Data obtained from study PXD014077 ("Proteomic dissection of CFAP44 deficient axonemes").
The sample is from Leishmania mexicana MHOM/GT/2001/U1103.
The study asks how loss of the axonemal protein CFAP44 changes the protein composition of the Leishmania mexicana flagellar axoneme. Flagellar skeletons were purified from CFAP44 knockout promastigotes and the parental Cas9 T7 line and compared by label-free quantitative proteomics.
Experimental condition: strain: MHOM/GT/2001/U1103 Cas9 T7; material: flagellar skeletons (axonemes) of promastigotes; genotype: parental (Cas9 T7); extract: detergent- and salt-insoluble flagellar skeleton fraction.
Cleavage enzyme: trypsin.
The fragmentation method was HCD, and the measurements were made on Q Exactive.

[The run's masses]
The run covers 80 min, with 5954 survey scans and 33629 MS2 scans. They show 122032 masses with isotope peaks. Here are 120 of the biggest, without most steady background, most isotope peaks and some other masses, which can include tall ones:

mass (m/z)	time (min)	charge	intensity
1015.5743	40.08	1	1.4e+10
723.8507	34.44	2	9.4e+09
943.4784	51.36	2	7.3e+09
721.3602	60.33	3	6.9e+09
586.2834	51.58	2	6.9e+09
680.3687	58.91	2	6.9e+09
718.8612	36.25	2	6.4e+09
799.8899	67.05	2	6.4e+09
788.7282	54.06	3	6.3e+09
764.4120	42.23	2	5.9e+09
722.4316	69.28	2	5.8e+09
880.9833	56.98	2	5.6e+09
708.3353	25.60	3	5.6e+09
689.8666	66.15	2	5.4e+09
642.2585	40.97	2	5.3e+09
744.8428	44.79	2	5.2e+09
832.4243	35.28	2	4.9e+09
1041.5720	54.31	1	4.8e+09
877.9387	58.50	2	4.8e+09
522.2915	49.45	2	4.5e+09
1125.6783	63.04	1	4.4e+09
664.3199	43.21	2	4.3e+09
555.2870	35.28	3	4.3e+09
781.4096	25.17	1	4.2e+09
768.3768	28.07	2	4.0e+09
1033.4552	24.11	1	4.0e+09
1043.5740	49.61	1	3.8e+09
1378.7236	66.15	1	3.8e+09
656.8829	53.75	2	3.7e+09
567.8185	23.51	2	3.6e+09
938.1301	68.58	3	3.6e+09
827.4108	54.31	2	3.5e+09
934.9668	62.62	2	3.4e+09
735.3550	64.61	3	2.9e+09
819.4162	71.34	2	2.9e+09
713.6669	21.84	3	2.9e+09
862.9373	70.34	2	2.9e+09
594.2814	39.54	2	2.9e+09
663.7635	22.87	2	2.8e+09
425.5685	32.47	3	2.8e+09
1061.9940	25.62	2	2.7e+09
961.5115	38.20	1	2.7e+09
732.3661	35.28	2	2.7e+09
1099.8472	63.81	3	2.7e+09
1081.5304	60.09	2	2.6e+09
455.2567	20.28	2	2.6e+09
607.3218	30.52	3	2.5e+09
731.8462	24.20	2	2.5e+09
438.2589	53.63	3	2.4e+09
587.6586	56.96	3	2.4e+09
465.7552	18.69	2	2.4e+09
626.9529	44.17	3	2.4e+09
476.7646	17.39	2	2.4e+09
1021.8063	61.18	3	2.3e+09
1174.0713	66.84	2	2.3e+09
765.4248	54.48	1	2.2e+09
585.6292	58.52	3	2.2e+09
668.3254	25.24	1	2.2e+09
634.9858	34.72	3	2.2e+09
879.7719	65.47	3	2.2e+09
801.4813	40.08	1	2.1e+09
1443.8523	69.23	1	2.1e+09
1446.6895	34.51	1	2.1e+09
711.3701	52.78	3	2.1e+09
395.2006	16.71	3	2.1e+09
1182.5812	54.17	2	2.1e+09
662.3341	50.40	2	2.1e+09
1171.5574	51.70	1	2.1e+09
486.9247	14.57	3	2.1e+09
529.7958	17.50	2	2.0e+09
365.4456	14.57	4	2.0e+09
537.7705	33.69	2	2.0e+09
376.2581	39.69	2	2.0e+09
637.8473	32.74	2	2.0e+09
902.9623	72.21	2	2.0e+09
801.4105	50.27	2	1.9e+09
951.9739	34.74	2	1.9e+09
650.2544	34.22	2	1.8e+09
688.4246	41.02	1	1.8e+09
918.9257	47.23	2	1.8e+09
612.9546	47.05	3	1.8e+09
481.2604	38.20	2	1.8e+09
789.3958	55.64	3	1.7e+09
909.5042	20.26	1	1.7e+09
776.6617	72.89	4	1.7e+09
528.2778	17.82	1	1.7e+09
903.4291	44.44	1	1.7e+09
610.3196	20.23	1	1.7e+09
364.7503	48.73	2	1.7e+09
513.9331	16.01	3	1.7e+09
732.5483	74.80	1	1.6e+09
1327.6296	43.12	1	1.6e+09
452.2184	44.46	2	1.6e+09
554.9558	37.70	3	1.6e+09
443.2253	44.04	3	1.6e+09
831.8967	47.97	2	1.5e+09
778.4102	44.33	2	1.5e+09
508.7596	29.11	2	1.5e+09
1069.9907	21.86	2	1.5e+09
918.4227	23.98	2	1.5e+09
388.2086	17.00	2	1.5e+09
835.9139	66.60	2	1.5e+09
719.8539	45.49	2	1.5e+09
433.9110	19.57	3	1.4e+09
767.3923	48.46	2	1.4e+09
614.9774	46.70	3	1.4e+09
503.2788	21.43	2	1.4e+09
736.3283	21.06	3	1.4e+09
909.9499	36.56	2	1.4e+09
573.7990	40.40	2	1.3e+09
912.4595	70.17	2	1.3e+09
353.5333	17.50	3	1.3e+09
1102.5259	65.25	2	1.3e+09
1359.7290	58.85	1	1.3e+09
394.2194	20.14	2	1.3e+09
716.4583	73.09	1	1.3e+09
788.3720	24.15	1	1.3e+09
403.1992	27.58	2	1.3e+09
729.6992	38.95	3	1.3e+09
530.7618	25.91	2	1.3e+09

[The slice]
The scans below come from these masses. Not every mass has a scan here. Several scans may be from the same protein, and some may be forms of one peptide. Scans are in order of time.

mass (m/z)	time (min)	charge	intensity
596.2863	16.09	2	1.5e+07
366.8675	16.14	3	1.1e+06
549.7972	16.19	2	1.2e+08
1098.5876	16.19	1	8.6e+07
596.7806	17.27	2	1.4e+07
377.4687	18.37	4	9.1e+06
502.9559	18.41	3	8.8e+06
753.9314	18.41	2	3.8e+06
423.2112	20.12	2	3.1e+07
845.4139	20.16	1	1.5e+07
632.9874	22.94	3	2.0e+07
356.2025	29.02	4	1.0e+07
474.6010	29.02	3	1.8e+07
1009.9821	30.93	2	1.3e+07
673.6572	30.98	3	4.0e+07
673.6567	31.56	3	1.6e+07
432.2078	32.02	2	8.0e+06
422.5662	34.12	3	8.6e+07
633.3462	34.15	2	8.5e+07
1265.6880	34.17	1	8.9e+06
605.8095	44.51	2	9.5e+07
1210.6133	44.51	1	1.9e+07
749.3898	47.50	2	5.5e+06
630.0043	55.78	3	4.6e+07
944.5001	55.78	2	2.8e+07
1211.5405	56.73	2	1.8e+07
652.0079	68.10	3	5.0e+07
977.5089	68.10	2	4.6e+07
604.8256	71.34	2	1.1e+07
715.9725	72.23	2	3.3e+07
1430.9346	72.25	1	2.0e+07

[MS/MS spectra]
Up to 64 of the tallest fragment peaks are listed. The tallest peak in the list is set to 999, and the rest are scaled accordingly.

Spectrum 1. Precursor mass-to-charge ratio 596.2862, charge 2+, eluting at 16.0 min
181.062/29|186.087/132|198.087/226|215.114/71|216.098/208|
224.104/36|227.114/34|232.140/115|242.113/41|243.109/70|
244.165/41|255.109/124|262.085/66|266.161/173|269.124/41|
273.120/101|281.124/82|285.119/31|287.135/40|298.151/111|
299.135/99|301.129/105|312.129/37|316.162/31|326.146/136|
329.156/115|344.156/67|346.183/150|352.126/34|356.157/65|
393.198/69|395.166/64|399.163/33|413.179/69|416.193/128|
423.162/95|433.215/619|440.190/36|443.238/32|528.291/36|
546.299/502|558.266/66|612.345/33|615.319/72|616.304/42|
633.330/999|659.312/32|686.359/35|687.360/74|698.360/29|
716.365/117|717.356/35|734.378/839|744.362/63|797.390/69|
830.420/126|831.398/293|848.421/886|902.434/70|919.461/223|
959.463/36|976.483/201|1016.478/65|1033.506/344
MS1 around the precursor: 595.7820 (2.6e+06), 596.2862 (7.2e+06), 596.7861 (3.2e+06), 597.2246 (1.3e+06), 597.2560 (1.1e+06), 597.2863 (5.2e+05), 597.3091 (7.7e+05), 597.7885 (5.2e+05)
Ions assigned:
y2 +GR	232.140
y3 +N	346.183
y4 +S	433.215
y5 +L	546.299
y6 +S	633.330
y7 +T	734.378
y8 +N	848.421
y9 +A	919.461
y10 +G	976.483
y11 +G	1033.506
b3 +GTG	216.098
b4 +G	273.120
b5 +A	344.156
y2-NH3	215.114
y3-NH3	329.156
y4-NH3	416.193
y5-H2O	528.291
y6-H2O	615.319
y6-NH3	616.304
y7-H2O	716.365
y7-NH3	717.356
y8-NH3	831.398
y9-NH3	902.434
y11-NH3	1016.478
b3-H2O	198.087
b4-H2O	255.109
b5-H2O	326.146
b6-H2O	440.190
a5	316.162
internal AN	186.087
internal GAN	243.109
internal ANT-H2O	269.124
internal ANT	287.135
Suggested sequence: GTGGANTSLSNGR (fairly confident)

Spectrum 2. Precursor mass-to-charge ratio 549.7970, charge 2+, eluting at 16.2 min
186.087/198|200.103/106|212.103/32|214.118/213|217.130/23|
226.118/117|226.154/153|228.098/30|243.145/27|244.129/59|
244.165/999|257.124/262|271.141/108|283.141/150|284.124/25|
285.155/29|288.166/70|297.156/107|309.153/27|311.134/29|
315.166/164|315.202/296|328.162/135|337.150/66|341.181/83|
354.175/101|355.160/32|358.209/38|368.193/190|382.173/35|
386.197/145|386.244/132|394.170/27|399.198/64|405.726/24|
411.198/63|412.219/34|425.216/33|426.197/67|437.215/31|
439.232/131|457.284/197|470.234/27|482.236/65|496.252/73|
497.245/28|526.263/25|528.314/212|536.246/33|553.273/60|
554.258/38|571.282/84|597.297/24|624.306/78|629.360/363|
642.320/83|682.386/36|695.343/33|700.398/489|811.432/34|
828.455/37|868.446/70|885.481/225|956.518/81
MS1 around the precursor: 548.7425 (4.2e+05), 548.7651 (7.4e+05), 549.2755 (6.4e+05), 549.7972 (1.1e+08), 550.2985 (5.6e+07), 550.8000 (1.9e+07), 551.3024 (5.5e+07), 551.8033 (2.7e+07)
Ions assigned:
y2 +PK	244.165
y3 +A	315.202
y4 +A	386.244
y5 +A	457.284
y6 +A	528.314
y7 +T	629.360
y8 +A	700.398
y9 +Q	828.455
y10 +G	885.481
y11 +A	956.518
b3 +AAA	214.118
b4 +G	271.141
b5 +Q	399.198
b6 +A	470.234
b7 +T	571.282
b8 +A	642.320
y2-H2O	226.154
y8-H2O	682.386
y9-NH3	811.432
y9-H2O^2+	405.726
y10-NH3	868.446
b5-NH3	382.173
b7-H2O	553.273
b7-NH3	554.258
b8-H2O	624.306
b9-H2O	695.343
a4	243.145
internal GQ	186.087
internal QA	200.103
internal ATA-H2O	226.118
internal ATA	244.129
internal AGQ	257.124
internal AAAA	285.155
internal ATAA	315.166
internal AAGQ	328.162
Suggested sequence: AAAGQATAAAAPK (confident)

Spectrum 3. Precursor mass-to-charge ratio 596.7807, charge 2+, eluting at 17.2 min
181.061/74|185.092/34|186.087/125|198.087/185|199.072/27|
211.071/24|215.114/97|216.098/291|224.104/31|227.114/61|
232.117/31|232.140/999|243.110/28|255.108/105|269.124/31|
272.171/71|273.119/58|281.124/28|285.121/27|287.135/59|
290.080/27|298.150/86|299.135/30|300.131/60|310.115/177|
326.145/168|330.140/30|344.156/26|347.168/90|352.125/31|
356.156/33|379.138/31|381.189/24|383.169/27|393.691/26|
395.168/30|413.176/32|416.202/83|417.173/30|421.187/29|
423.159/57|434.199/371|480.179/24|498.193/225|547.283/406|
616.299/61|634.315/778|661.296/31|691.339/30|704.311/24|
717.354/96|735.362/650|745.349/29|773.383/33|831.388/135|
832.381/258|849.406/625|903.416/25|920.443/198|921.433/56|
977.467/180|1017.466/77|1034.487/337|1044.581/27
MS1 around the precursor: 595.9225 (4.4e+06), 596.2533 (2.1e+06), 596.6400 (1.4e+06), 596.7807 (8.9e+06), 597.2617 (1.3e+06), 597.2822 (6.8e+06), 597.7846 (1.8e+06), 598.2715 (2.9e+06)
Compared with scan 1, the neutral mass is about 0.99 Da heavier. Shared peaks include that scan's b3, b4, b5 and y2. Moved by the same mass: that scan's y3 to 347.168, y4 to 434.199, y5 to 547.283, y6 to 634.315, y7 to 735.362.
Ions assigned:
y2 +GR	232.140
y3 +N[Deamidated]	347.168
y4 +S	434.199
y5 +L	547.283
y6 +S	634.315
y7 +T	735.362
y8 +N	849.406
y9 +A	920.443
y10 +G	977.467
y11 +G	1034.487
b3 +GTG	216.098
b4 +G	273.119
b5 +A	344.156
y2-NH3	215.114
y3-NH3	330.140
y4-NH3	417.173
y6-H2O	616.299
y7-H2O	717.354
y8-H2O	831.388
y8-NH3	832.381
y8-H2O^2+	416.202
y9-NH3	903.416
y11-NH3	1017.466
b3-H2O	198.087
b4-H2O	255.108
b5-H2O	326.145
internal AN	186.087
internal GAN	243.110
internal ANT-H2O	269.124
internal ANT	287.135
internal GGAN	300.131
Suggested sequence: GTGGANTSLSN[Deamidated]GR (fairly confident)

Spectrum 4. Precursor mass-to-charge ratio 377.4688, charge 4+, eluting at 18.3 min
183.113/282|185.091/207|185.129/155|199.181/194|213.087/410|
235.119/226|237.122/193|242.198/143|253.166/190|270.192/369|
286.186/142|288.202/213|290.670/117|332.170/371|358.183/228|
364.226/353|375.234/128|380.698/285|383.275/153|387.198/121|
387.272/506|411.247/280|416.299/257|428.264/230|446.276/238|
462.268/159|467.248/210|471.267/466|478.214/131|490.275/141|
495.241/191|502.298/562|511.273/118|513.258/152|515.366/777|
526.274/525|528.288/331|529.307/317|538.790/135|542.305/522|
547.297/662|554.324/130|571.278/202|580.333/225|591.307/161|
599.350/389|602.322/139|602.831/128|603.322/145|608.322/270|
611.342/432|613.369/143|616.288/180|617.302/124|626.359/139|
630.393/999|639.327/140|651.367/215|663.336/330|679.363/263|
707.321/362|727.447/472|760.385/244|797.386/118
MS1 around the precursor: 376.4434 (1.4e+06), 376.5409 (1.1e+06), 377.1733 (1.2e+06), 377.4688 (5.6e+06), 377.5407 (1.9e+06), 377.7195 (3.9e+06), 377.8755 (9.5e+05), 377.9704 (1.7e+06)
Ions assigned:
y3 +LRK	416.299
y4 +V	515.366
y5 +D	630.393
y6 +P	727.447
y6^2+	364.226
y9^2+ +SRH	554.324
y10^2+ +N	611.342
b11^2+	602.831
y2-NH3	286.186
y5-NH3	613.369
y8-NH3^2+	502.298
internal NSR	358.183
internal LNSR	471.267
internal NSRH	495.241
Suggested sequence: TALNSRHPDVLRK (confident)

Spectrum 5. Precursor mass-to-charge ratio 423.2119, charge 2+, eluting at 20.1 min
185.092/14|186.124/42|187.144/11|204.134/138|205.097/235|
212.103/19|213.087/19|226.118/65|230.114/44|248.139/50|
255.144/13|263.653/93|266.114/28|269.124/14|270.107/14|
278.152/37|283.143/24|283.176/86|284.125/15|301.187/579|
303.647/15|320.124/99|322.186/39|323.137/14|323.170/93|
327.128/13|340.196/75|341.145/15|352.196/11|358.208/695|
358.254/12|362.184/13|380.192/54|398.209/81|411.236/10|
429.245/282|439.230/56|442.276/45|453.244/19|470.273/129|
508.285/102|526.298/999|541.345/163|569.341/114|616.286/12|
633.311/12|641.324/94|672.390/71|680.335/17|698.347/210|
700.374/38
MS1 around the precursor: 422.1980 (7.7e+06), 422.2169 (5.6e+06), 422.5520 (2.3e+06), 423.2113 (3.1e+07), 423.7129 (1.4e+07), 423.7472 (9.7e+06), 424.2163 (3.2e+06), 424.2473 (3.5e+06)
Ions assigned:
y2 +GK	204.134
y3 +P	301.187
y4 +G	358.208
y5 +A	429.245
y6 +P	526.298
y6^2+	263.653
y7 +D	641.324
y8 +G	698.347
b2 +FG	205.097
b3 +D	320.124
y2-H2O	186.124
y3-H2O	283.176
y4-H2O	340.196
y8-H2O	680.335
internal DP-CO	185.092
internal GPG	212.103
internal DP	213.087
internal PAG	226.118
internal GDP	270.107
internal DPA	284.125
internal PAGP	323.170
internal GDPA	341.145
internal PAGPG	380.192
Suggested sequence: FGDPAGPGK (confident)

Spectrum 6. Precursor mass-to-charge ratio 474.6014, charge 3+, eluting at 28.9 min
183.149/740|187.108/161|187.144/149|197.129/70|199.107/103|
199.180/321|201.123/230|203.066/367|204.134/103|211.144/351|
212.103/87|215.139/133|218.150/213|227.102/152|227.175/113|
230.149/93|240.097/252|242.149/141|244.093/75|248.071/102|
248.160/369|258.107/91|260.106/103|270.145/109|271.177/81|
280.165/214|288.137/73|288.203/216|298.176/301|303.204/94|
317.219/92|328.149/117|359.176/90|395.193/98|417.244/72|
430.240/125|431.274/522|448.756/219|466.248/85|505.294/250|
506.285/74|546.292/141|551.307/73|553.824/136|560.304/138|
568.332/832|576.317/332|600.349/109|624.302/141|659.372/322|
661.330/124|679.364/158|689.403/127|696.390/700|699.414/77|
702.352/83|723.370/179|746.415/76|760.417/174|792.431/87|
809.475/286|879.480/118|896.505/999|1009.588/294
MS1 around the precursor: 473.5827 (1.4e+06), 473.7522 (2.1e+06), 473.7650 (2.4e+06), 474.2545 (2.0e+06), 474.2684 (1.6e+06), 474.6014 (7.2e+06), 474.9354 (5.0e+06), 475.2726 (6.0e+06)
Ions assigned:
y4	431.274
y5 +H	568.332
y6 +Q	696.390
y7 +I	809.475
y8 +S	896.505
y8^2+	448.756
y9 +L	1009.588
y9^2+	505.294
y10^2+ +P	553.824
b2 +SD	203.066
y5-NH3	551.307
y6-NH3	679.364
y8-NH3	879.480
y12-NH3^2+	659.372
b4-H2O	395.193
internal LP-CO	183.149
internal LS	201.123
internal LP	211.144
internal IQ	242.149
internal PLS-H2O	280.165
internal PLS	298.176
Suggested sequence: SDLPLSIQHGAKR (confident)

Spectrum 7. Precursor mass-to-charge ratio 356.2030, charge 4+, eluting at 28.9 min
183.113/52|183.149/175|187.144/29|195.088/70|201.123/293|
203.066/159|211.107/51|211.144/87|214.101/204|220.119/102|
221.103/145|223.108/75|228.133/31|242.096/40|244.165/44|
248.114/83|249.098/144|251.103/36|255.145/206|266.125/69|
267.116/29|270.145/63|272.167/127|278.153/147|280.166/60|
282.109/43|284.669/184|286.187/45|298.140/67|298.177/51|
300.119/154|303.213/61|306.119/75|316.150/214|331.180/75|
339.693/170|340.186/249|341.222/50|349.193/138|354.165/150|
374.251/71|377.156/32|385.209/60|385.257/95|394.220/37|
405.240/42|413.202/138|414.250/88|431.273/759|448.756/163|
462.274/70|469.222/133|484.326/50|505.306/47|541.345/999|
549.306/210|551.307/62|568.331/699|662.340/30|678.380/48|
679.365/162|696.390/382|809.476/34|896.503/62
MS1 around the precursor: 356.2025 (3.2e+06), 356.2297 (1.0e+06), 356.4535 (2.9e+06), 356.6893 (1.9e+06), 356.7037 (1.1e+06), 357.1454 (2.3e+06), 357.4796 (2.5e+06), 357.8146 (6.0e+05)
Same neutral mass as scan 6, in a different charge state and at about the same time. Shared peaks include that scan's b2, y4, y5, y6, y7, y8 and y8^2+.
Ions assigned:
y2 +KR	303.213
y3 +A	374.251
y4 +G	431.273
y5 +H	568.331
y5^2+	284.669
y6 +Q	696.390
y7 +I	809.476
y7^2+	405.240
y8 +S	896.503
y8^2+	448.756
b2 +SD	203.066
b3 +L	316.150
b4 +P	413.202
y2-NH3	286.187
y4-NH3	414.250
y5-NH3	551.307
y6-NH3	679.365
y6-NH3^2+	340.186
b3-H2O	298.140
a4	385.209
internal LS-H2O	183.113
internal LP-CO	183.149
internal HG	195.088
internal LS	201.123
internal LP	211.144
internal QH	266.125
internal PLS-H2O	280.166
internal PLS	298.177
internal HGAK	394.220
Suggested sequence: SDLPLSIQHGAKR (confident)
Probably mixed in: AVGVIPR (2+), giving b3 228.133, y3 385.257, y4 484.326, y5 541.345

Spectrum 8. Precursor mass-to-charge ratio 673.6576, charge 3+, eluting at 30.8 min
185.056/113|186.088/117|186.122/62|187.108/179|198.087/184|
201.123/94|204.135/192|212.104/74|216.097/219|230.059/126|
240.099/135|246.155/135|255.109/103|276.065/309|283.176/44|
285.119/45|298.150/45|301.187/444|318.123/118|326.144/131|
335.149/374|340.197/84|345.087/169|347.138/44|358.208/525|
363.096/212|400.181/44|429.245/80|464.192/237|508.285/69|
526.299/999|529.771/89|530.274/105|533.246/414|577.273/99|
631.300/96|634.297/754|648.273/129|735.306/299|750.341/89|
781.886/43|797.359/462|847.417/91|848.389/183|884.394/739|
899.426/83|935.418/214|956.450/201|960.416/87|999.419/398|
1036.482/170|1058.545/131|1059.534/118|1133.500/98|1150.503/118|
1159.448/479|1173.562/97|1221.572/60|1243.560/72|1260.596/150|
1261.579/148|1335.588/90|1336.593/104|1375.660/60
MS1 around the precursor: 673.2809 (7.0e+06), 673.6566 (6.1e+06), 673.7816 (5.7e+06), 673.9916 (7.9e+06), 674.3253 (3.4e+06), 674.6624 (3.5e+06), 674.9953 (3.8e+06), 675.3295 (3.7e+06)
Relative to scan 3, the neutral mass is about 826.40 Da heavier. Recurring here: scan 3's b3. Moved by the same mass: that scan's y2 to 1058.545 (y11 here), y3 to 1173.562 (y12 here), y4 to 1260.596 (y13 here).
Ions assigned:
y2 +GK	204.135
y3 +P	301.187
y4 +G	358.208
y5 +A	429.245
y6 +P	526.299
y11	1058.545
y11^2+	529.771
y12 +N[Deamidated]	1173.562
y13 +S	1260.596
b3 +GTG	216.097
y2-H2O	186.122
y2-NH3	187.108
y3-H2O	283.176
y4-H2O	340.197
y13-NH3	1243.560
b3-H2O	198.087
b4-H2O	255.109
b5-H2O	326.144
internal GGA	186.088
internal GPG	212.104
y11^2+ isotope	530.274
Suggested sequence: GTGGANTSLSN[Deamidated]GRFGDPAGPGK (fairly confident)

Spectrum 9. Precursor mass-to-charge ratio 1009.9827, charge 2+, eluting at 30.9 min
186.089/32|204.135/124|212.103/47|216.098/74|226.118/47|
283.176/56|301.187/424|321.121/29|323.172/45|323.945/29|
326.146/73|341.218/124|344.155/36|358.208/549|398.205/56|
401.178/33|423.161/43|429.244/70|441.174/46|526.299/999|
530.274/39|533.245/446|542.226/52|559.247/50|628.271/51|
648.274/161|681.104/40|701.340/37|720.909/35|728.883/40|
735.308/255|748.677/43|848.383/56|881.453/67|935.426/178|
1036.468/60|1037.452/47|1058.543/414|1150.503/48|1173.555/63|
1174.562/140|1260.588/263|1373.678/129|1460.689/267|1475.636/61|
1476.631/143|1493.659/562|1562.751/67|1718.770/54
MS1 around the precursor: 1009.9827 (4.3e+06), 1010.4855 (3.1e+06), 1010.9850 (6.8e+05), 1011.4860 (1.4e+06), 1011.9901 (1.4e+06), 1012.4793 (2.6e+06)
Same neutral mass as scan 8, at another charge and at about the same time. Shared peaks include scan 8's y2, y3, y4, y5, y6, y11, y12 and y13.
Ions assigned:
y2 +GK	204.135
y3 +P	301.187
y4 +G	358.208
y5 +A	429.244
y6 +P	526.299
y11	1058.543
y12 +N[Deamidated]	1173.555
y13 +S	1260.588
y14 +L	1373.678
b3 +GTG	216.098
b5 +GA	344.155
b7 +NT	559.247
b16	1493.659
b19 +PAG	1718.770
y3-H2O	283.176
b5-H2O	326.146
b6-NH3	441.174
b7-NH3	542.226
b8-H2O	628.271
b16-H2O	1475.636
b16-NH3	1476.631
internal AN	186.089
internal GPG	212.103
internal PAG	226.118
internal PAGP	323.172
Suggested sequence: GTGGANTSLSN[Deamidated]GRFGDPAGPGK (confident)

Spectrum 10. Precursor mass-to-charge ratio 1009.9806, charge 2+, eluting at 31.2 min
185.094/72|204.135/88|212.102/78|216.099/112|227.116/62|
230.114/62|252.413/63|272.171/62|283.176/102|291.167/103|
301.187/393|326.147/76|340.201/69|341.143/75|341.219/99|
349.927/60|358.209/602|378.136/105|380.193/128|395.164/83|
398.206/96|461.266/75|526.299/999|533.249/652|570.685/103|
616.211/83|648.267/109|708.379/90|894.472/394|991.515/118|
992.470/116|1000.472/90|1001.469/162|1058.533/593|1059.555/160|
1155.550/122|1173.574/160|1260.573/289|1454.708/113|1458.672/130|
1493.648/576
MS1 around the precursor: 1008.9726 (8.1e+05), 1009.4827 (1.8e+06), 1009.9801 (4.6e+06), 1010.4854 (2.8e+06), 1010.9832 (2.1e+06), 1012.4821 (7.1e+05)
The same precursor as scan 9 and at about the same time. Recurring here: that scan's b16, y2, y3, y4, y6, y11, y12 and y13.
Ions assigned:
y2 +GK	204.135
y3 +P	301.187
y4 +G	358.209
y6 +PA	526.299
y11	1058.533
y12 +N[Deamidated]	1173.574
y13 +S	1260.573
b3 +GTG	216.099
b16	1493.648
y3-H2O	283.176
y4-H2O	340.201
y12-H2O	1155.550
b5-H2O	326.147
p-NH3^2+	1001.469
internal GPG	212.102
internal GDPA	341.143
internal PAGPG	380.193
Suggested sequence: GTGGANTSLSN[Deamidated]GRFGDPAGPGK (fairly confident)

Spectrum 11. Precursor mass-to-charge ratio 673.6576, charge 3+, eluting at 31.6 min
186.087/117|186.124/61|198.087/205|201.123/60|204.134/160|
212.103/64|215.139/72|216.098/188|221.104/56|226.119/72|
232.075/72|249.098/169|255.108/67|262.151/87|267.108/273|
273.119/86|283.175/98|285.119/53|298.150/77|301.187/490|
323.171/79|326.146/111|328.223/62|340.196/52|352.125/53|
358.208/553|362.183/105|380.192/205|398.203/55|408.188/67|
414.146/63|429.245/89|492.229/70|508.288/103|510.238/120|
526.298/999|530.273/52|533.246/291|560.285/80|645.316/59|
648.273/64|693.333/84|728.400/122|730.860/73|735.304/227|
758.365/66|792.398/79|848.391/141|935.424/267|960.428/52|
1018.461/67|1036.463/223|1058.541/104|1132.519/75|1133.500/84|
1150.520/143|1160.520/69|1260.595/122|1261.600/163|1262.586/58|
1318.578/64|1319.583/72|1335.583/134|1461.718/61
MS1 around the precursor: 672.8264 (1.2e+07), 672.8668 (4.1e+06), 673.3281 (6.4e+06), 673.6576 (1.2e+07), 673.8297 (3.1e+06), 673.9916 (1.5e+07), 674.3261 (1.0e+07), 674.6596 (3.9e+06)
Same precursor as scan 8. The peaks in common include scan 8's b3, y2, y3, y4, y5, y6, y11 and y13.
Ions assigned:
y2 +GK	204.134
y3 +P	301.187
y4 +G	358.208
y5 +A	429.245
y6 +P	526.298
y11	1058.541
y13 +SN[Deamidated]	1260.595
y15^2+ +SL	730.860
b3 +GTG	216.098
b4 +G	273.119
y2-H2O	186.124
y3-H2O	283.175
y4-H2O	340.196
b3-H2O	198.087
b4-H2O	255.108
b5-H2O	326.146
internal GGA	186.087
internal GPG	212.103
internal PAG	226.119
internal PAGP	323.171
internal PAGPG	380.192
y13 isotope	1261.600
Suggested sequence: GTGGANTSLSN[Deamidated]GRFGDPAGPGK (fairly confident)

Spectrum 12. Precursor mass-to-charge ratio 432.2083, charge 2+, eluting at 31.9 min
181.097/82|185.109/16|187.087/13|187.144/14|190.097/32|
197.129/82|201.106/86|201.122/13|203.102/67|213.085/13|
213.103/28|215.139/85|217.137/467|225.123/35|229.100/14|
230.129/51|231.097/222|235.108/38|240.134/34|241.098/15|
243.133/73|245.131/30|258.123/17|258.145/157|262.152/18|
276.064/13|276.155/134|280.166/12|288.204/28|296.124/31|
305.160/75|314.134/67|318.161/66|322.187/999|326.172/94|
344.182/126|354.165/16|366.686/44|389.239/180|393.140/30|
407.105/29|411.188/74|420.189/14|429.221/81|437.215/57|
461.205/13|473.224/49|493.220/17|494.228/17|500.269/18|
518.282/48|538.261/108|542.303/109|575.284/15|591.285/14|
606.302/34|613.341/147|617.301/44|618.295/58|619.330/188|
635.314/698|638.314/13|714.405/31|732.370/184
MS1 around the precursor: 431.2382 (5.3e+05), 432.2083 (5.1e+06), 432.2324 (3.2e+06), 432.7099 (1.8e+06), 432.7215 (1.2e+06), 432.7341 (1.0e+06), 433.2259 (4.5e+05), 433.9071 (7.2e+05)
Ions assigned:
y2 +FR	322.187
y3 +D	437.215
y4 +T	538.261
y5 +P	635.314
y5^2+	318.161
y6 +P	732.370
y6^2+	366.686
b2 +MP	229.100
y2-NH3	305.160
y3-NH3	420.189
y5-H2O	617.301
a2	201.106
internal PTD-H2O	296.124
internal PTD	314.134
internal PPTD	411.188
internal PTDF	461.205
Suggested sequence: MPPTDFR (confident)

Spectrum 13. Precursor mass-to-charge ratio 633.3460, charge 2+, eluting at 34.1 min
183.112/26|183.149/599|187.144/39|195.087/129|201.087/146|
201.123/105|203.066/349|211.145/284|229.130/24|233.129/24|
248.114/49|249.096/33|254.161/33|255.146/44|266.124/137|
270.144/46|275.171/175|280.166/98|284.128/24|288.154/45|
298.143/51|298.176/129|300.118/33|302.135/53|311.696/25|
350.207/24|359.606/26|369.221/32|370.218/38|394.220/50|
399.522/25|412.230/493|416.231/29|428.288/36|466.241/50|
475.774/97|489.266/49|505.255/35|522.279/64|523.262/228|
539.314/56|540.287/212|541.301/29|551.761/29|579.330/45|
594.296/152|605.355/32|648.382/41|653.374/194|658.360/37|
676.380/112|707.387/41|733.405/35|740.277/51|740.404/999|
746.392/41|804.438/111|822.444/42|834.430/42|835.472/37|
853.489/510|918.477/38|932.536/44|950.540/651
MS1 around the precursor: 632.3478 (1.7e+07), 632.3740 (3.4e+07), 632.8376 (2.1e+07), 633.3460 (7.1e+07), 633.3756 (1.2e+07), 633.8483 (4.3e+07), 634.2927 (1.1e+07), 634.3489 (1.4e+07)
Compared with scan 6, the neutral mass is about 156.10 Da lighter. Recurring here: that scan's b2. Moved by the same mass: that scan's y4 to 275.171 (y3 here), y5 to 412.230 (y4 here), y6 to 540.287 (y5 here), y7 to 653.374 (y6 here), y8 to 740.404 (y7 here).
Ions assigned:
y3 +GAK	275.171
y4 +H	412.230
y5 +Q	540.287
y6 +I	653.374
y7 +S	740.404
y8 +L	853.489
y9 +P	950.540
y9^2+	475.774
b2 +SD	203.066
y2-NH3	201.123
y4-H2O	394.220
y5-NH3	523.262
y8-H2O	835.472
y9-H2O	932.536
b3-H2O	298.143
a3	288.154
internal LP-CO	183.149
internal HG	195.087
internal LP	211.145
internal QH	266.124
internal PLS-H2O	280.166
internal PLS	298.176
internal SIQH	466.241
internal PLSIQ	539.314
internal PLSIQH	676.380
Suggested sequence: SDLPLSIQHGAK (confident)

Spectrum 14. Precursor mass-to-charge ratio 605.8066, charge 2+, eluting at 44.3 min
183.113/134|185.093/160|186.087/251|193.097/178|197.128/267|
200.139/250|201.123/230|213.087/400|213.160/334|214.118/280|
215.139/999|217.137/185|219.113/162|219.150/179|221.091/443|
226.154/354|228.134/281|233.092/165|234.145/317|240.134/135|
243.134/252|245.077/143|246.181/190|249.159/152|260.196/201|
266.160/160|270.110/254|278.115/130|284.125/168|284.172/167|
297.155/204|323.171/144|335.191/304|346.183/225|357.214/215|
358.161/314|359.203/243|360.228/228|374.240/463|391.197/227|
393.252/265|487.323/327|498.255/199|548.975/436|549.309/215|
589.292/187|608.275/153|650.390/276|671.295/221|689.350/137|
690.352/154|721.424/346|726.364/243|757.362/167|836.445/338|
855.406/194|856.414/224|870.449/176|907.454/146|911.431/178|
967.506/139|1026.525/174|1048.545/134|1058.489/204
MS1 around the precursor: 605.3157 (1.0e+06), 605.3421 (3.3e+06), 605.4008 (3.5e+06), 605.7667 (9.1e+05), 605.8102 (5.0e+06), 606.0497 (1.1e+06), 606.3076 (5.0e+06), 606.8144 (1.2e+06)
Ions assigned:
y2 +IK	260.196
y3 +N	374.240
y4 +I	487.323
y5 +Y	650.390
y6 +A	721.424
y7 +D	836.445
b2 +YG	221.091
b3 +G	278.115
y3-NH3	357.214
a2	193.097
Suggested sequence: YGGPDAYINIK (confident)

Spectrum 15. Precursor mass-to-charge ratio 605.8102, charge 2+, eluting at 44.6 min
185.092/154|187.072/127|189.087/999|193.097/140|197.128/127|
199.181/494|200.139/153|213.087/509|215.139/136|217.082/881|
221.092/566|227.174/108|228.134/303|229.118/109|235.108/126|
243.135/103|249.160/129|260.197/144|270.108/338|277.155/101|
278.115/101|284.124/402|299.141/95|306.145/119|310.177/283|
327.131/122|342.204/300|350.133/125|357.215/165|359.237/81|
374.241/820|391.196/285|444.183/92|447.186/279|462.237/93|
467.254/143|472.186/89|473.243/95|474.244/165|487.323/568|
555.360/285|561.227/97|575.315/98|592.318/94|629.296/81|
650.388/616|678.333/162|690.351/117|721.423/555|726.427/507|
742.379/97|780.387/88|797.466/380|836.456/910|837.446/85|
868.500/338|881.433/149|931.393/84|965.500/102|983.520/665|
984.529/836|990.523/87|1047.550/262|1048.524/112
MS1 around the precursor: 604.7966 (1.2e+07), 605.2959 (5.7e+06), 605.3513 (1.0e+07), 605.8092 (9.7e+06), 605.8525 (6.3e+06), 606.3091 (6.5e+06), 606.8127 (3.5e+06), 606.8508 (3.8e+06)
Same precursor as scan 14 and at about the same time. The peaks in common include scan 14's b2, b3, y2, y3, y4, y5, y6 and y7.
Ions assigned:
y2 +IK	260.197
y3 +N	374.241
y4 +I	487.323
y5 +Y	650.388
y6 +A	721.423
y7 +D	836.456
y8^2+ +P	467.254
y9 +G	990.523
y10 +G	1047.550
b2 +YG	221.092
b3 +G	278.115
b6 +PDA	561.227
y3-NH3	357.215
b5-H2O	472.186
a2	193.097
internal GPD	270.108
internal PDA	284.124
internal GGPD	327.131
internal DAY	350.133
internal YIN	391.196
internal PDAY	447.186
internal AYIN	462.237
Suggested sequence: YGGPDAYINIK (confident)
Probably mixed in: LLDAAGNPVALR (2+), giving b2 227.174, b3 342.204, y3 359.237, y5 555.360, y7 726.427, y8 797.466, y9 868.500, y10 983.520

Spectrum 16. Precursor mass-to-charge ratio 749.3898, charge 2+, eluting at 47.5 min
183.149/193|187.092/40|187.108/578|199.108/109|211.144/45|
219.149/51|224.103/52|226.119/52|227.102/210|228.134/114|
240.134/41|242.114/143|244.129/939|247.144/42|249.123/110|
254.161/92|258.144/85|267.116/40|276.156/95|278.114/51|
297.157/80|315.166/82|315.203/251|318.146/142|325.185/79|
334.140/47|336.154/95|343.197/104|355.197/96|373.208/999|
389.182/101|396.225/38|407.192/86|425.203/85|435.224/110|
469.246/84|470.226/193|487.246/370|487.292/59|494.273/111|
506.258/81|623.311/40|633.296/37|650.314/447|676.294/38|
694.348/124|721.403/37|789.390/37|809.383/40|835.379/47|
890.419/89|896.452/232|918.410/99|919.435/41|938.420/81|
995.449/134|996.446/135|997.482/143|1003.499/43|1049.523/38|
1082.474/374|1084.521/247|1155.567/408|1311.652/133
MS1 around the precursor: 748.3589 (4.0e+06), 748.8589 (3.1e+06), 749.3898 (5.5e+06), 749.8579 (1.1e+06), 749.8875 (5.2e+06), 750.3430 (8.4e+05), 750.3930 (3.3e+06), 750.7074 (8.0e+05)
Ions assigned:
y2 +EK	276.156
y3 +P	373.208
y4 +N	487.246
y5 +Y	650.314
y7 +FV	896.452
y9 +ST	1084.521
y10 +A	1155.567
y12 +GV	1311.652
b2 +SV	187.108
b3 +G	244.129
b4 +V	343.197
y2-H2O	258.144
y3-H2O	355.197
y4-NH3	470.226
b3-H2O	226.119
b4-H2O	325.185
b5-H2O	396.225
a4	315.203
internal PE-CO	199.108
internal FV-CO	219.149
internal PE	227.102
internal GVA	228.134
internal FV	247.144
internal TF	249.123
internal YN	278.114
internal GVAS	315.166
internal STF-H2O	318.146
internal STF	336.154
internal ASTF	407.192
internal STFV	435.224
Suggested sequence: SVGVASTFVYNPEK (fairly confident)

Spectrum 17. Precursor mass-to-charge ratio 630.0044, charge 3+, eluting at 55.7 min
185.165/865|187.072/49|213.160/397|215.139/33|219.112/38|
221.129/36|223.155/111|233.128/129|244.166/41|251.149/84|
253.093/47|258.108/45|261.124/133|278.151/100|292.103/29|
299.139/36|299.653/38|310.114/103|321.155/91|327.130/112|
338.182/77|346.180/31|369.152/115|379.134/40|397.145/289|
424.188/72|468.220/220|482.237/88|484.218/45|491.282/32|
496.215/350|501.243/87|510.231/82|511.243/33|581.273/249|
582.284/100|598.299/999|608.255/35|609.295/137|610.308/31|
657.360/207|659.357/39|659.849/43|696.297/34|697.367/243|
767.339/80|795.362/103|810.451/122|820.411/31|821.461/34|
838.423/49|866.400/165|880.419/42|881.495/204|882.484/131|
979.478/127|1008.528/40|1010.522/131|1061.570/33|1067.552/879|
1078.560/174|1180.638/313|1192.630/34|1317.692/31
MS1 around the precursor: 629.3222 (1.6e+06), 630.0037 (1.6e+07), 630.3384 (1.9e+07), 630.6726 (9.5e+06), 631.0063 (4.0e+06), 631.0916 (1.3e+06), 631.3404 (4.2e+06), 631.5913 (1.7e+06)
Ions assigned:
y2 +YR	338.182
y3 +Y	501.243
y4 +P	598.299
y4^2+	299.653
y5 +V	697.367
y6 +L	810.451
y7 +A	881.495
y8 +E	1010.522
y9 +G	1067.552
y10 +I	1180.638
y11 +H	1317.692
y11^2+	659.357
y15^2+	838.423
b2 +LV	213.160
b8	821.461
b11 +GEA	1078.560
y2-NH3	321.155
y3-NH3	484.218
y4-NH3	581.273
a2	185.165
internal GE	187.072
internal HI-CO	223.155
internal PY-CO	233.128
internal HI	251.149
internal DH	253.093
internal GEA	258.108
internal PY	261.124
internal GDH	310.114
internal SGDH	397.145
internal PYY	424.188
Suggested sequence: LVVSGDHIGEALVPYYR (confident)

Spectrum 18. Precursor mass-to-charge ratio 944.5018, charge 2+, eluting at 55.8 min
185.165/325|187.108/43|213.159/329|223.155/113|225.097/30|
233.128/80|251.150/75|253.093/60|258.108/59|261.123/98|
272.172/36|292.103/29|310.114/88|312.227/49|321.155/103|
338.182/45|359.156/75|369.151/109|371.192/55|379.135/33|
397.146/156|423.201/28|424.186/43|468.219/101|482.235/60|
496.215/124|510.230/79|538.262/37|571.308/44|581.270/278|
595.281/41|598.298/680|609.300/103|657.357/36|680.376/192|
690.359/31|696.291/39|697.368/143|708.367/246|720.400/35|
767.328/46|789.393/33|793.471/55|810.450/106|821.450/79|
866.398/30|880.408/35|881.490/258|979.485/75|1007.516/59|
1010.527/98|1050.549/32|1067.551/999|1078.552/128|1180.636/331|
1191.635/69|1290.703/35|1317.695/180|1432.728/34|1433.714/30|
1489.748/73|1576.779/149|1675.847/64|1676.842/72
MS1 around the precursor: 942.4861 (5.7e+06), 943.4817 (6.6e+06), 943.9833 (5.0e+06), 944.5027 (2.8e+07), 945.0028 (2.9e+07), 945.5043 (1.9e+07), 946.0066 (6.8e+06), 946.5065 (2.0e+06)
Same neutral mass as scan 17, in a different charge state and at about the same time. The peaks in common include that scan's y4, y5, y6, y7, y8, y9, y10 and y11.
Ions assigned:
y2 +YR	338.182
y4 +PY	598.298
y5 +V	697.368
y6 +L	810.450
y7 +A	881.490
y8 +E	1010.527
y9 +G	1067.551
y10 +I	1180.636
y11 +H	1317.695
y12 +D	1432.728
y13 +G	1489.748
y14 +S	1576.779
y15 +V	1675.847
b2 +LV	213.159
b3 +V	312.227
b6 +SGD	571.308
b7 +H	708.367
b8 +I	821.450
b10 +GE	1007.516
b11 +A	1078.552
b12 +L	1191.635
b13 +V	1290.703
y2-NH3	321.155
y4-NH3	581.270
b7-H2O	690.359
a2	185.165
a7	680.376
internal VS	187.108
internal HI-CO	223.155
internal DH-CO	225.097
internal PY-CO	233.128
internal HI	251.150
internal DH	253.093
internal GEA	258.108
internal PY	261.123
internal GDH	310.114
internal VSGD	359.156
internal IGEA	371.192
internal SGDH	397.146
internal GDHI	423.201
internal PYY	424.186
y15 isotope	1676.842
Suggested sequence: LVVSGDHIGEALVPYYR (confident)

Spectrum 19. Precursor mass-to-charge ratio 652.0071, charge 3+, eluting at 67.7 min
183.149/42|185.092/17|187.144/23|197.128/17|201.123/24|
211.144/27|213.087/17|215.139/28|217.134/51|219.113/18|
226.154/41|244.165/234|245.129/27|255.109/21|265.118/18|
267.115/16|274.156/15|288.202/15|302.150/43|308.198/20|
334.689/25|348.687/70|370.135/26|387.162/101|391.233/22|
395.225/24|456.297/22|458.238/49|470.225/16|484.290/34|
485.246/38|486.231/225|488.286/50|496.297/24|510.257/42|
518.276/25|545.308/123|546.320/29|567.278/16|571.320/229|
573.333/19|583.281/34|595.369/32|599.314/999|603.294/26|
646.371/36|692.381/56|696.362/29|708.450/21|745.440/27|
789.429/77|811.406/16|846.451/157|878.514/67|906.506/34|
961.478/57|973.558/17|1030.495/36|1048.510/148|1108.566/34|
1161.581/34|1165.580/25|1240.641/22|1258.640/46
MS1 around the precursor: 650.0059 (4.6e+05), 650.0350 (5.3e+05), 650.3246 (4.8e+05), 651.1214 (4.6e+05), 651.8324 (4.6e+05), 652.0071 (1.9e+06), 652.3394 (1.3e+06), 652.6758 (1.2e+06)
Ions assigned:
y2 +PK	244.165
y3 +F	391.233
y4 +P	488.286
y5 +G	545.308
y6 +F	692.381
y7 +P	789.429
y8 +G	846.451
y9 +D	961.478
y10 +S	1048.510
y12 +PL	1258.640
b3 +DRD	387.162
b4 +V	486.231
b5 +L	599.314
b6 +P	696.362
b6^2+	348.687
b8 +PL	906.506
b10 +SD	1108.566
b11 +G	1165.580
y2-H2O	226.154
y10-H2O	1030.495
y12-H2O	1240.641
b2-NH3	255.109
b3-NH3	370.135
a4	458.238
a5	571.320
a8	878.514
internal LP-CO	183.149
internal LS	201.123
internal LP	211.144
internal PF-CO	217.134
internal PF	245.129
internal GPF	302.150
internal LPP	308.198
internal PLSDG	470.225
internal RDVL	484.290
internal PPLSD	510.257
internal PPLSDG	567.278
Suggested sequence: DRDVLPPLSDGPFGPFPK (confident)

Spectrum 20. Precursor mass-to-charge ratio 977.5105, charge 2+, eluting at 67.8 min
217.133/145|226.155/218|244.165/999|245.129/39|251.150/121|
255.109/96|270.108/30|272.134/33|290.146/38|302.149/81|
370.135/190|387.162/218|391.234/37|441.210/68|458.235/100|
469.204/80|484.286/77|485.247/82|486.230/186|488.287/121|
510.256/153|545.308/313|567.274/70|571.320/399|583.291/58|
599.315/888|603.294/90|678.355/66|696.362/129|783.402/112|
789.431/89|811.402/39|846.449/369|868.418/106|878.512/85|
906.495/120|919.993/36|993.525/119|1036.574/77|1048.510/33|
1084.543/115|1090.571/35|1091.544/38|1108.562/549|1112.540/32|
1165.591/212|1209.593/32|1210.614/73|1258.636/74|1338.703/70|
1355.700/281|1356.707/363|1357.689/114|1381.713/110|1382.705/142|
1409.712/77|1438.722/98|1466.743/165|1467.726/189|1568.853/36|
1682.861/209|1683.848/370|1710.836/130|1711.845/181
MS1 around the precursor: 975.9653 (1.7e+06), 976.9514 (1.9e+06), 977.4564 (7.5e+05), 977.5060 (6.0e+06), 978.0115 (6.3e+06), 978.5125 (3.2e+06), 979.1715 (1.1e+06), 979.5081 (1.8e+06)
Same neutral mass as scan 19, in a different charge state and at about the same time. The peaks in common include scan 19's y2, y3, y4, y5, y7, y8, y10 and y12.
Ions assigned:
y2 +PK	244.165
y3 +F	391.234
y4 +P	488.287
y5 +G	545.308
y7 +PF	789.431
y8 +G	846.449
y10 +SD	1048.510
y12 +PL	1258.636
y13 +P	1355.700
y13^2+	678.355
y16 +DVL	1682.861
y17^2+ +R	919.993
b2 +DR	272.134
b3 +D	387.162
b4 +V	486.230
b5 +L	599.315
b6 +P	696.362
b8 +PL	906.495
b9 +S	993.525
b10 +D	1108.562
b11 +G	1165.591
b11^2+	583.291
b13 +PF	1409.712
b14 +G	1466.743
b16 +PF	1710.836
y2-H2O	226.155
b2-NH3	255.109
b3-NH3	370.135
b4-NH3	469.204
b10-NH3	1091.544
a4	458.235
a5	571.320
a8	878.512
a13	1381.713
internal PF-CO	217.133
internal PF	245.129
internal DGP	270.108
internal GPF	302.149
internal RDVL	484.286
internal PPLSD	510.256
internal PPLSDG	567.274
y13 isotope	1356.707
a13 isotope	1382.705
b16 isotope	1711.845
Suggested sequence: DRDVLPPLSDGPFGPFPK (confident)

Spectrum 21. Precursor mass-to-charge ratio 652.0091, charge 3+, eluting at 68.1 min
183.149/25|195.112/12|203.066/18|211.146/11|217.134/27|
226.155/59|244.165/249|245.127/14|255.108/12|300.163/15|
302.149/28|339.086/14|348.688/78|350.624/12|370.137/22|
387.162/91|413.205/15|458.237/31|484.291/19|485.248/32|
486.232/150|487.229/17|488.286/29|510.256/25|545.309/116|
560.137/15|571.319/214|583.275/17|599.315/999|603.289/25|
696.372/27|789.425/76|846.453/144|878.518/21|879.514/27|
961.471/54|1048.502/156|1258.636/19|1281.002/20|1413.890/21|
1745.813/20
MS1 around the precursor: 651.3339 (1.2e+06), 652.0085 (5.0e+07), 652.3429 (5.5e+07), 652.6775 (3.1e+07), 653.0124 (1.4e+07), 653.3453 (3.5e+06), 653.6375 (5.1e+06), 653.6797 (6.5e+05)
The same neutral mass as scan 20, at another charge and at about the same time. Shared peaks include that scan's b6, y2, y4, y5, y7, y8, y10 and y12.
Ions assigned:
y2 +PK	244.165
y4 +PF	488.286
y5 +G	545.309
y7 +PF	789.425
y8 +G	846.453
y9 +D	961.471
y10 +S	1048.502
y12 +PL	1258.636
b3 +DRD	387.162
b4 +V	486.232
b5 +L	599.315
b5^2+	300.163
b6 +P	696.372
b6^2+	348.688
y2-H2O	226.155
b2-NH3	255.108
b3-NH3	370.137
a4	458.237
a5	571.319
internal LP-CO	183.149
internal PP	195.112
internal SD	203.066
internal LP	211.146
internal PF-CO	217.134
internal PF	245.127
internal GPF	302.149
internal PLSD	413.205
internal RDVL	484.291
internal PPLSD	510.256
Suggested sequence: DRDVLPPLSDGPFGPFPK (confident)

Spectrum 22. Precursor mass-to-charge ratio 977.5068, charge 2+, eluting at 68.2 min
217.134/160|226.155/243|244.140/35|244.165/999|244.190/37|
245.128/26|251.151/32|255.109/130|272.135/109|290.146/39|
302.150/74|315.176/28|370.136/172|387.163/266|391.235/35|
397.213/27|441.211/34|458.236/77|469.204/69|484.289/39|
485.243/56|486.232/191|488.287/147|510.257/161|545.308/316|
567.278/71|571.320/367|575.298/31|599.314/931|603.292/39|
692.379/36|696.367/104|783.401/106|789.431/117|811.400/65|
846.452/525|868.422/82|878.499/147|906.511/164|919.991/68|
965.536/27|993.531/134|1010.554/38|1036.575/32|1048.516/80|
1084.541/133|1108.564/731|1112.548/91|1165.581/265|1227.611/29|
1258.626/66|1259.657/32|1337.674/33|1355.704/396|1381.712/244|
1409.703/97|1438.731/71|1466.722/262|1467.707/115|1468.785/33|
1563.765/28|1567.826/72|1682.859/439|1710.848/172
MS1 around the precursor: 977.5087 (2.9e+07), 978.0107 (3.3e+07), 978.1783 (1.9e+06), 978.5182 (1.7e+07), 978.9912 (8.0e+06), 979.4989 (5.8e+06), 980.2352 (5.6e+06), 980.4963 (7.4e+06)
The same neutral mass as scan 19, in a different charge state and at about the same time. Recurring here: scan 19's y3, y4, y5, y6, y7, y8, y10 and y12.
Ions assigned:
y2 +PK	244.165
y3 +F	391.235
y4 +P	488.287
y5 +G	545.308
y6 +F	692.379
y7 +P	789.431
y8 +G	846.452
y10 +SD	1048.516
y12 +PL	1258.626
y13 +P	1355.704
y14 +L	1468.785
y15 +V	1567.826
y16 +D	1682.859
y17^2+ +R	919.991
b2 +DR	272.135
b3 +D	387.163
b4 +V	486.232
b5 +L	599.314
b6 +P	696.367
b8 +PL	906.511
b9 +S	993.531
b10 +D	1108.564
b11 +G	1165.581
b13 +PF	1409.703
b14 +G	1466.722
b15 +P	1563.765
b16 +F	1710.848
y2-H2O	226.155
y13-H2O	1337.674
b2-NH3	255.109
b3-NH3	370.136
b4-NH3	469.204
a2	244.140
a4	458.236
a5	571.320
a9	965.536
a13	1381.712
a14	1438.731
internal PF-CO	217.134
internal PF	245.128
internal GPF	302.150
internal RDVL	484.289
internal PPLSD	510.257
internal PPLSDG	567.278
Suggested sequence: DRDVLPPLSDGPFGPFPK (confident)

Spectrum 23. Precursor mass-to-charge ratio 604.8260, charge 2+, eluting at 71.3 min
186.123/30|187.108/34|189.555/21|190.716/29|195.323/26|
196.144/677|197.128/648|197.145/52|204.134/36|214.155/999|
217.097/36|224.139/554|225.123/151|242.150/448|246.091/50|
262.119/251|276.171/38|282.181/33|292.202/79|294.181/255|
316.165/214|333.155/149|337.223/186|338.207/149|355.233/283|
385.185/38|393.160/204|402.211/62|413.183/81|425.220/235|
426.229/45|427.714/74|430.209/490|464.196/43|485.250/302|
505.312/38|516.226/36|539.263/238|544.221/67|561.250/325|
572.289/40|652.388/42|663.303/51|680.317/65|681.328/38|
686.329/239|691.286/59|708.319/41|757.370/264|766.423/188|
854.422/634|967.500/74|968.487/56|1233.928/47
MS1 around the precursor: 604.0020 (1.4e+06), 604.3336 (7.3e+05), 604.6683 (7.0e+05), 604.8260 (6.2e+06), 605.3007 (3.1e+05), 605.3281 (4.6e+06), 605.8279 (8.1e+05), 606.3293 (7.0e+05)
Ions assigned:
y2 +FK	294.181
y3 +M	425.220
y4 +N	539.263
y5 +F	686.329
y6 +A	757.370
y7 +P	854.422
y7^2+	427.714
y8 +L	967.500
b2 +QL	242.150
b3 +L	355.233
y2-H2O	276.171
b2-H2O	224.139
b2-NH3	225.123
b3-H2O	337.223
b3-NH3	338.207
b5-H2O	505.312
b7-H2O	766.423
a2	214.155
internal NM	246.091
internal FN	262.119
internal LPA	282.181
internal PAF	316.165
internal AFN	333.155
internal FNM	393.160
internal PAFN	430.209
internal AFNM	464.196
internal PAFNM	561.250
internal PAFNMF	708.319
Suggested sequence: QLLPAFNMFK (confident)

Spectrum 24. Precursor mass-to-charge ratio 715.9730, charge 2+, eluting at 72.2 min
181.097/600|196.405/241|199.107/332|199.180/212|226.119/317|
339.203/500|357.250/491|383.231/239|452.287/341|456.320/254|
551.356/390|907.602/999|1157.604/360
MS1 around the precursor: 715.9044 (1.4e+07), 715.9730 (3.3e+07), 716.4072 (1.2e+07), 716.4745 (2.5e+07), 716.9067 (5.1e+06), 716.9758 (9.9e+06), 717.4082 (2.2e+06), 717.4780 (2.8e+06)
Ions assigned:
y3 +PLK	357.250
y4 +V	456.320
y8	907.602
a2	199.180
internal PQL	339.203
internal PQLI	452.287
internal PQLIV	551.356
Suggested sequence: ILPTVPQLIVPLK (fairly confident)

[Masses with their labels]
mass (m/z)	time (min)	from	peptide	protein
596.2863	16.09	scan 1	GTGGANTSLSNGR	Uncharacterized protein (E9B6Z8)
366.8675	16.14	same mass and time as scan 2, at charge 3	AAAGQATAAAAPK	Uncharacterized protein (E9B6Z8)
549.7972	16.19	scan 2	AAAGQATAAAAPK	Uncharacterized protein (E9B6Z8)
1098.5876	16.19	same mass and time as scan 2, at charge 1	AAAGQATAAAAPK	Uncharacterized protein (E9B6Z8)
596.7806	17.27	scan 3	GTGGANTSLSN[Deamidated]GR	Uncharacterized protein (E9B6Z8)
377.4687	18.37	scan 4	TALNSRHPDVLRK	Uncharacterized protein (E9B6Z8)
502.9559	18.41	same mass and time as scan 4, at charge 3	TALNSRHPDVLRK	Uncharacterized protein (E9B6Z8)
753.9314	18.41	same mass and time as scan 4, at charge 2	TALNSRHPDVLRK	Uncharacterized protein (E9B6Z8)
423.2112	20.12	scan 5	FGDPAGPGK	Uncharacterized protein (E9B6Z8)
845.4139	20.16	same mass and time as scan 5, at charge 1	FGDPAGPGK	Uncharacterized protein (E9B6Z8)
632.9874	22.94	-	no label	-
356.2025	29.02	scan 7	SDLPLSIQHGAKR	Uncharacterized protein (E9B6Z8)
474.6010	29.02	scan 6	SDLPLSIQHGAKR	Uncharacterized protein (E9B6Z8)
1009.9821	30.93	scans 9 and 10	GTGGANTSLSN[Deamidated]GRFGDPAGPGK	Uncharacterized protein (E9B6Z8)
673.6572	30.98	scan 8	GTGGANTSLSN[Deamidated]GRFGDPAGPGK	Uncharacterized protein (E9B6Z8)
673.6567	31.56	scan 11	GTGGANTSLSN[Deamidated]GRFGDPAGPGK	Uncharacterized protein (E9B6Z8)
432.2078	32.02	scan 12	MPPTDFR	Uncharacterized protein (E9B6Z8)
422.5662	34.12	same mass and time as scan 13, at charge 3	SDLPLSIQHGAK	Uncharacterized protein (E9B6Z8)
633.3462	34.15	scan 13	SDLPLSIQHGAK	Uncharacterized protein (E9B6Z8)
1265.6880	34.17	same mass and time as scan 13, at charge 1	SDLPLSIQHGAK	Uncharacterized protein (E9B6Z8)
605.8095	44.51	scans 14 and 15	YGGPDAYINIK	Uncharacterized protein (E9B6Z8)
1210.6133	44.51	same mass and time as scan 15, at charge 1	YGGPDAYINIK	Uncharacterized protein (E9B6Z8)
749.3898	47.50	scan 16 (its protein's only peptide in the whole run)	SVGVASTFVYNPEK	Glutamamyl carboxypeptidase (E9ALR7) (rests on one peptide)
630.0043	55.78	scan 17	LVVSGDHIGEALVPYYR	Uncharacterized protein (E9B6Z8)
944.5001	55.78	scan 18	LVVSGDHIGEALVPYYR	Uncharacterized protein (E9B6Z8)
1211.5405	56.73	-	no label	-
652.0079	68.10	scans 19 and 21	DRDVLPPLSDGPFGPFPK	Uncharacterized protein (E9B6Z8)
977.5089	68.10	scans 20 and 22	DRDVLPPLSDGPFGPFPK	Uncharacterized protein (E9B6Z8)
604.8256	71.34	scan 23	QLLPAFNMFK	Uncharacterized protein (E9B6Z8)
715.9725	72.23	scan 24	ILPTVPQLIVPLK	Uncharacterized protein (E9B6Z8)
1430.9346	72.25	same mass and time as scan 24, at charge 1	ILPTVPQLIVPLK	Uncharacterized protein (E9B6Z8)

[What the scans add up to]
- Scans 1, 2, 3, 4, 5, 6, 7, 8, 9, 10, 11, 12, 13, 14, 15, 17, 18, 19, 20, 21, 22, 23 and 24: 13 peptides of Uncharacterized protein (LMXM_34_4690, E9B6Z8). These scans cover residues 18-35, 62-74, 97-118, 127-133, 139-151, 201-226, 234-260 and 294-304 of its 314 residues.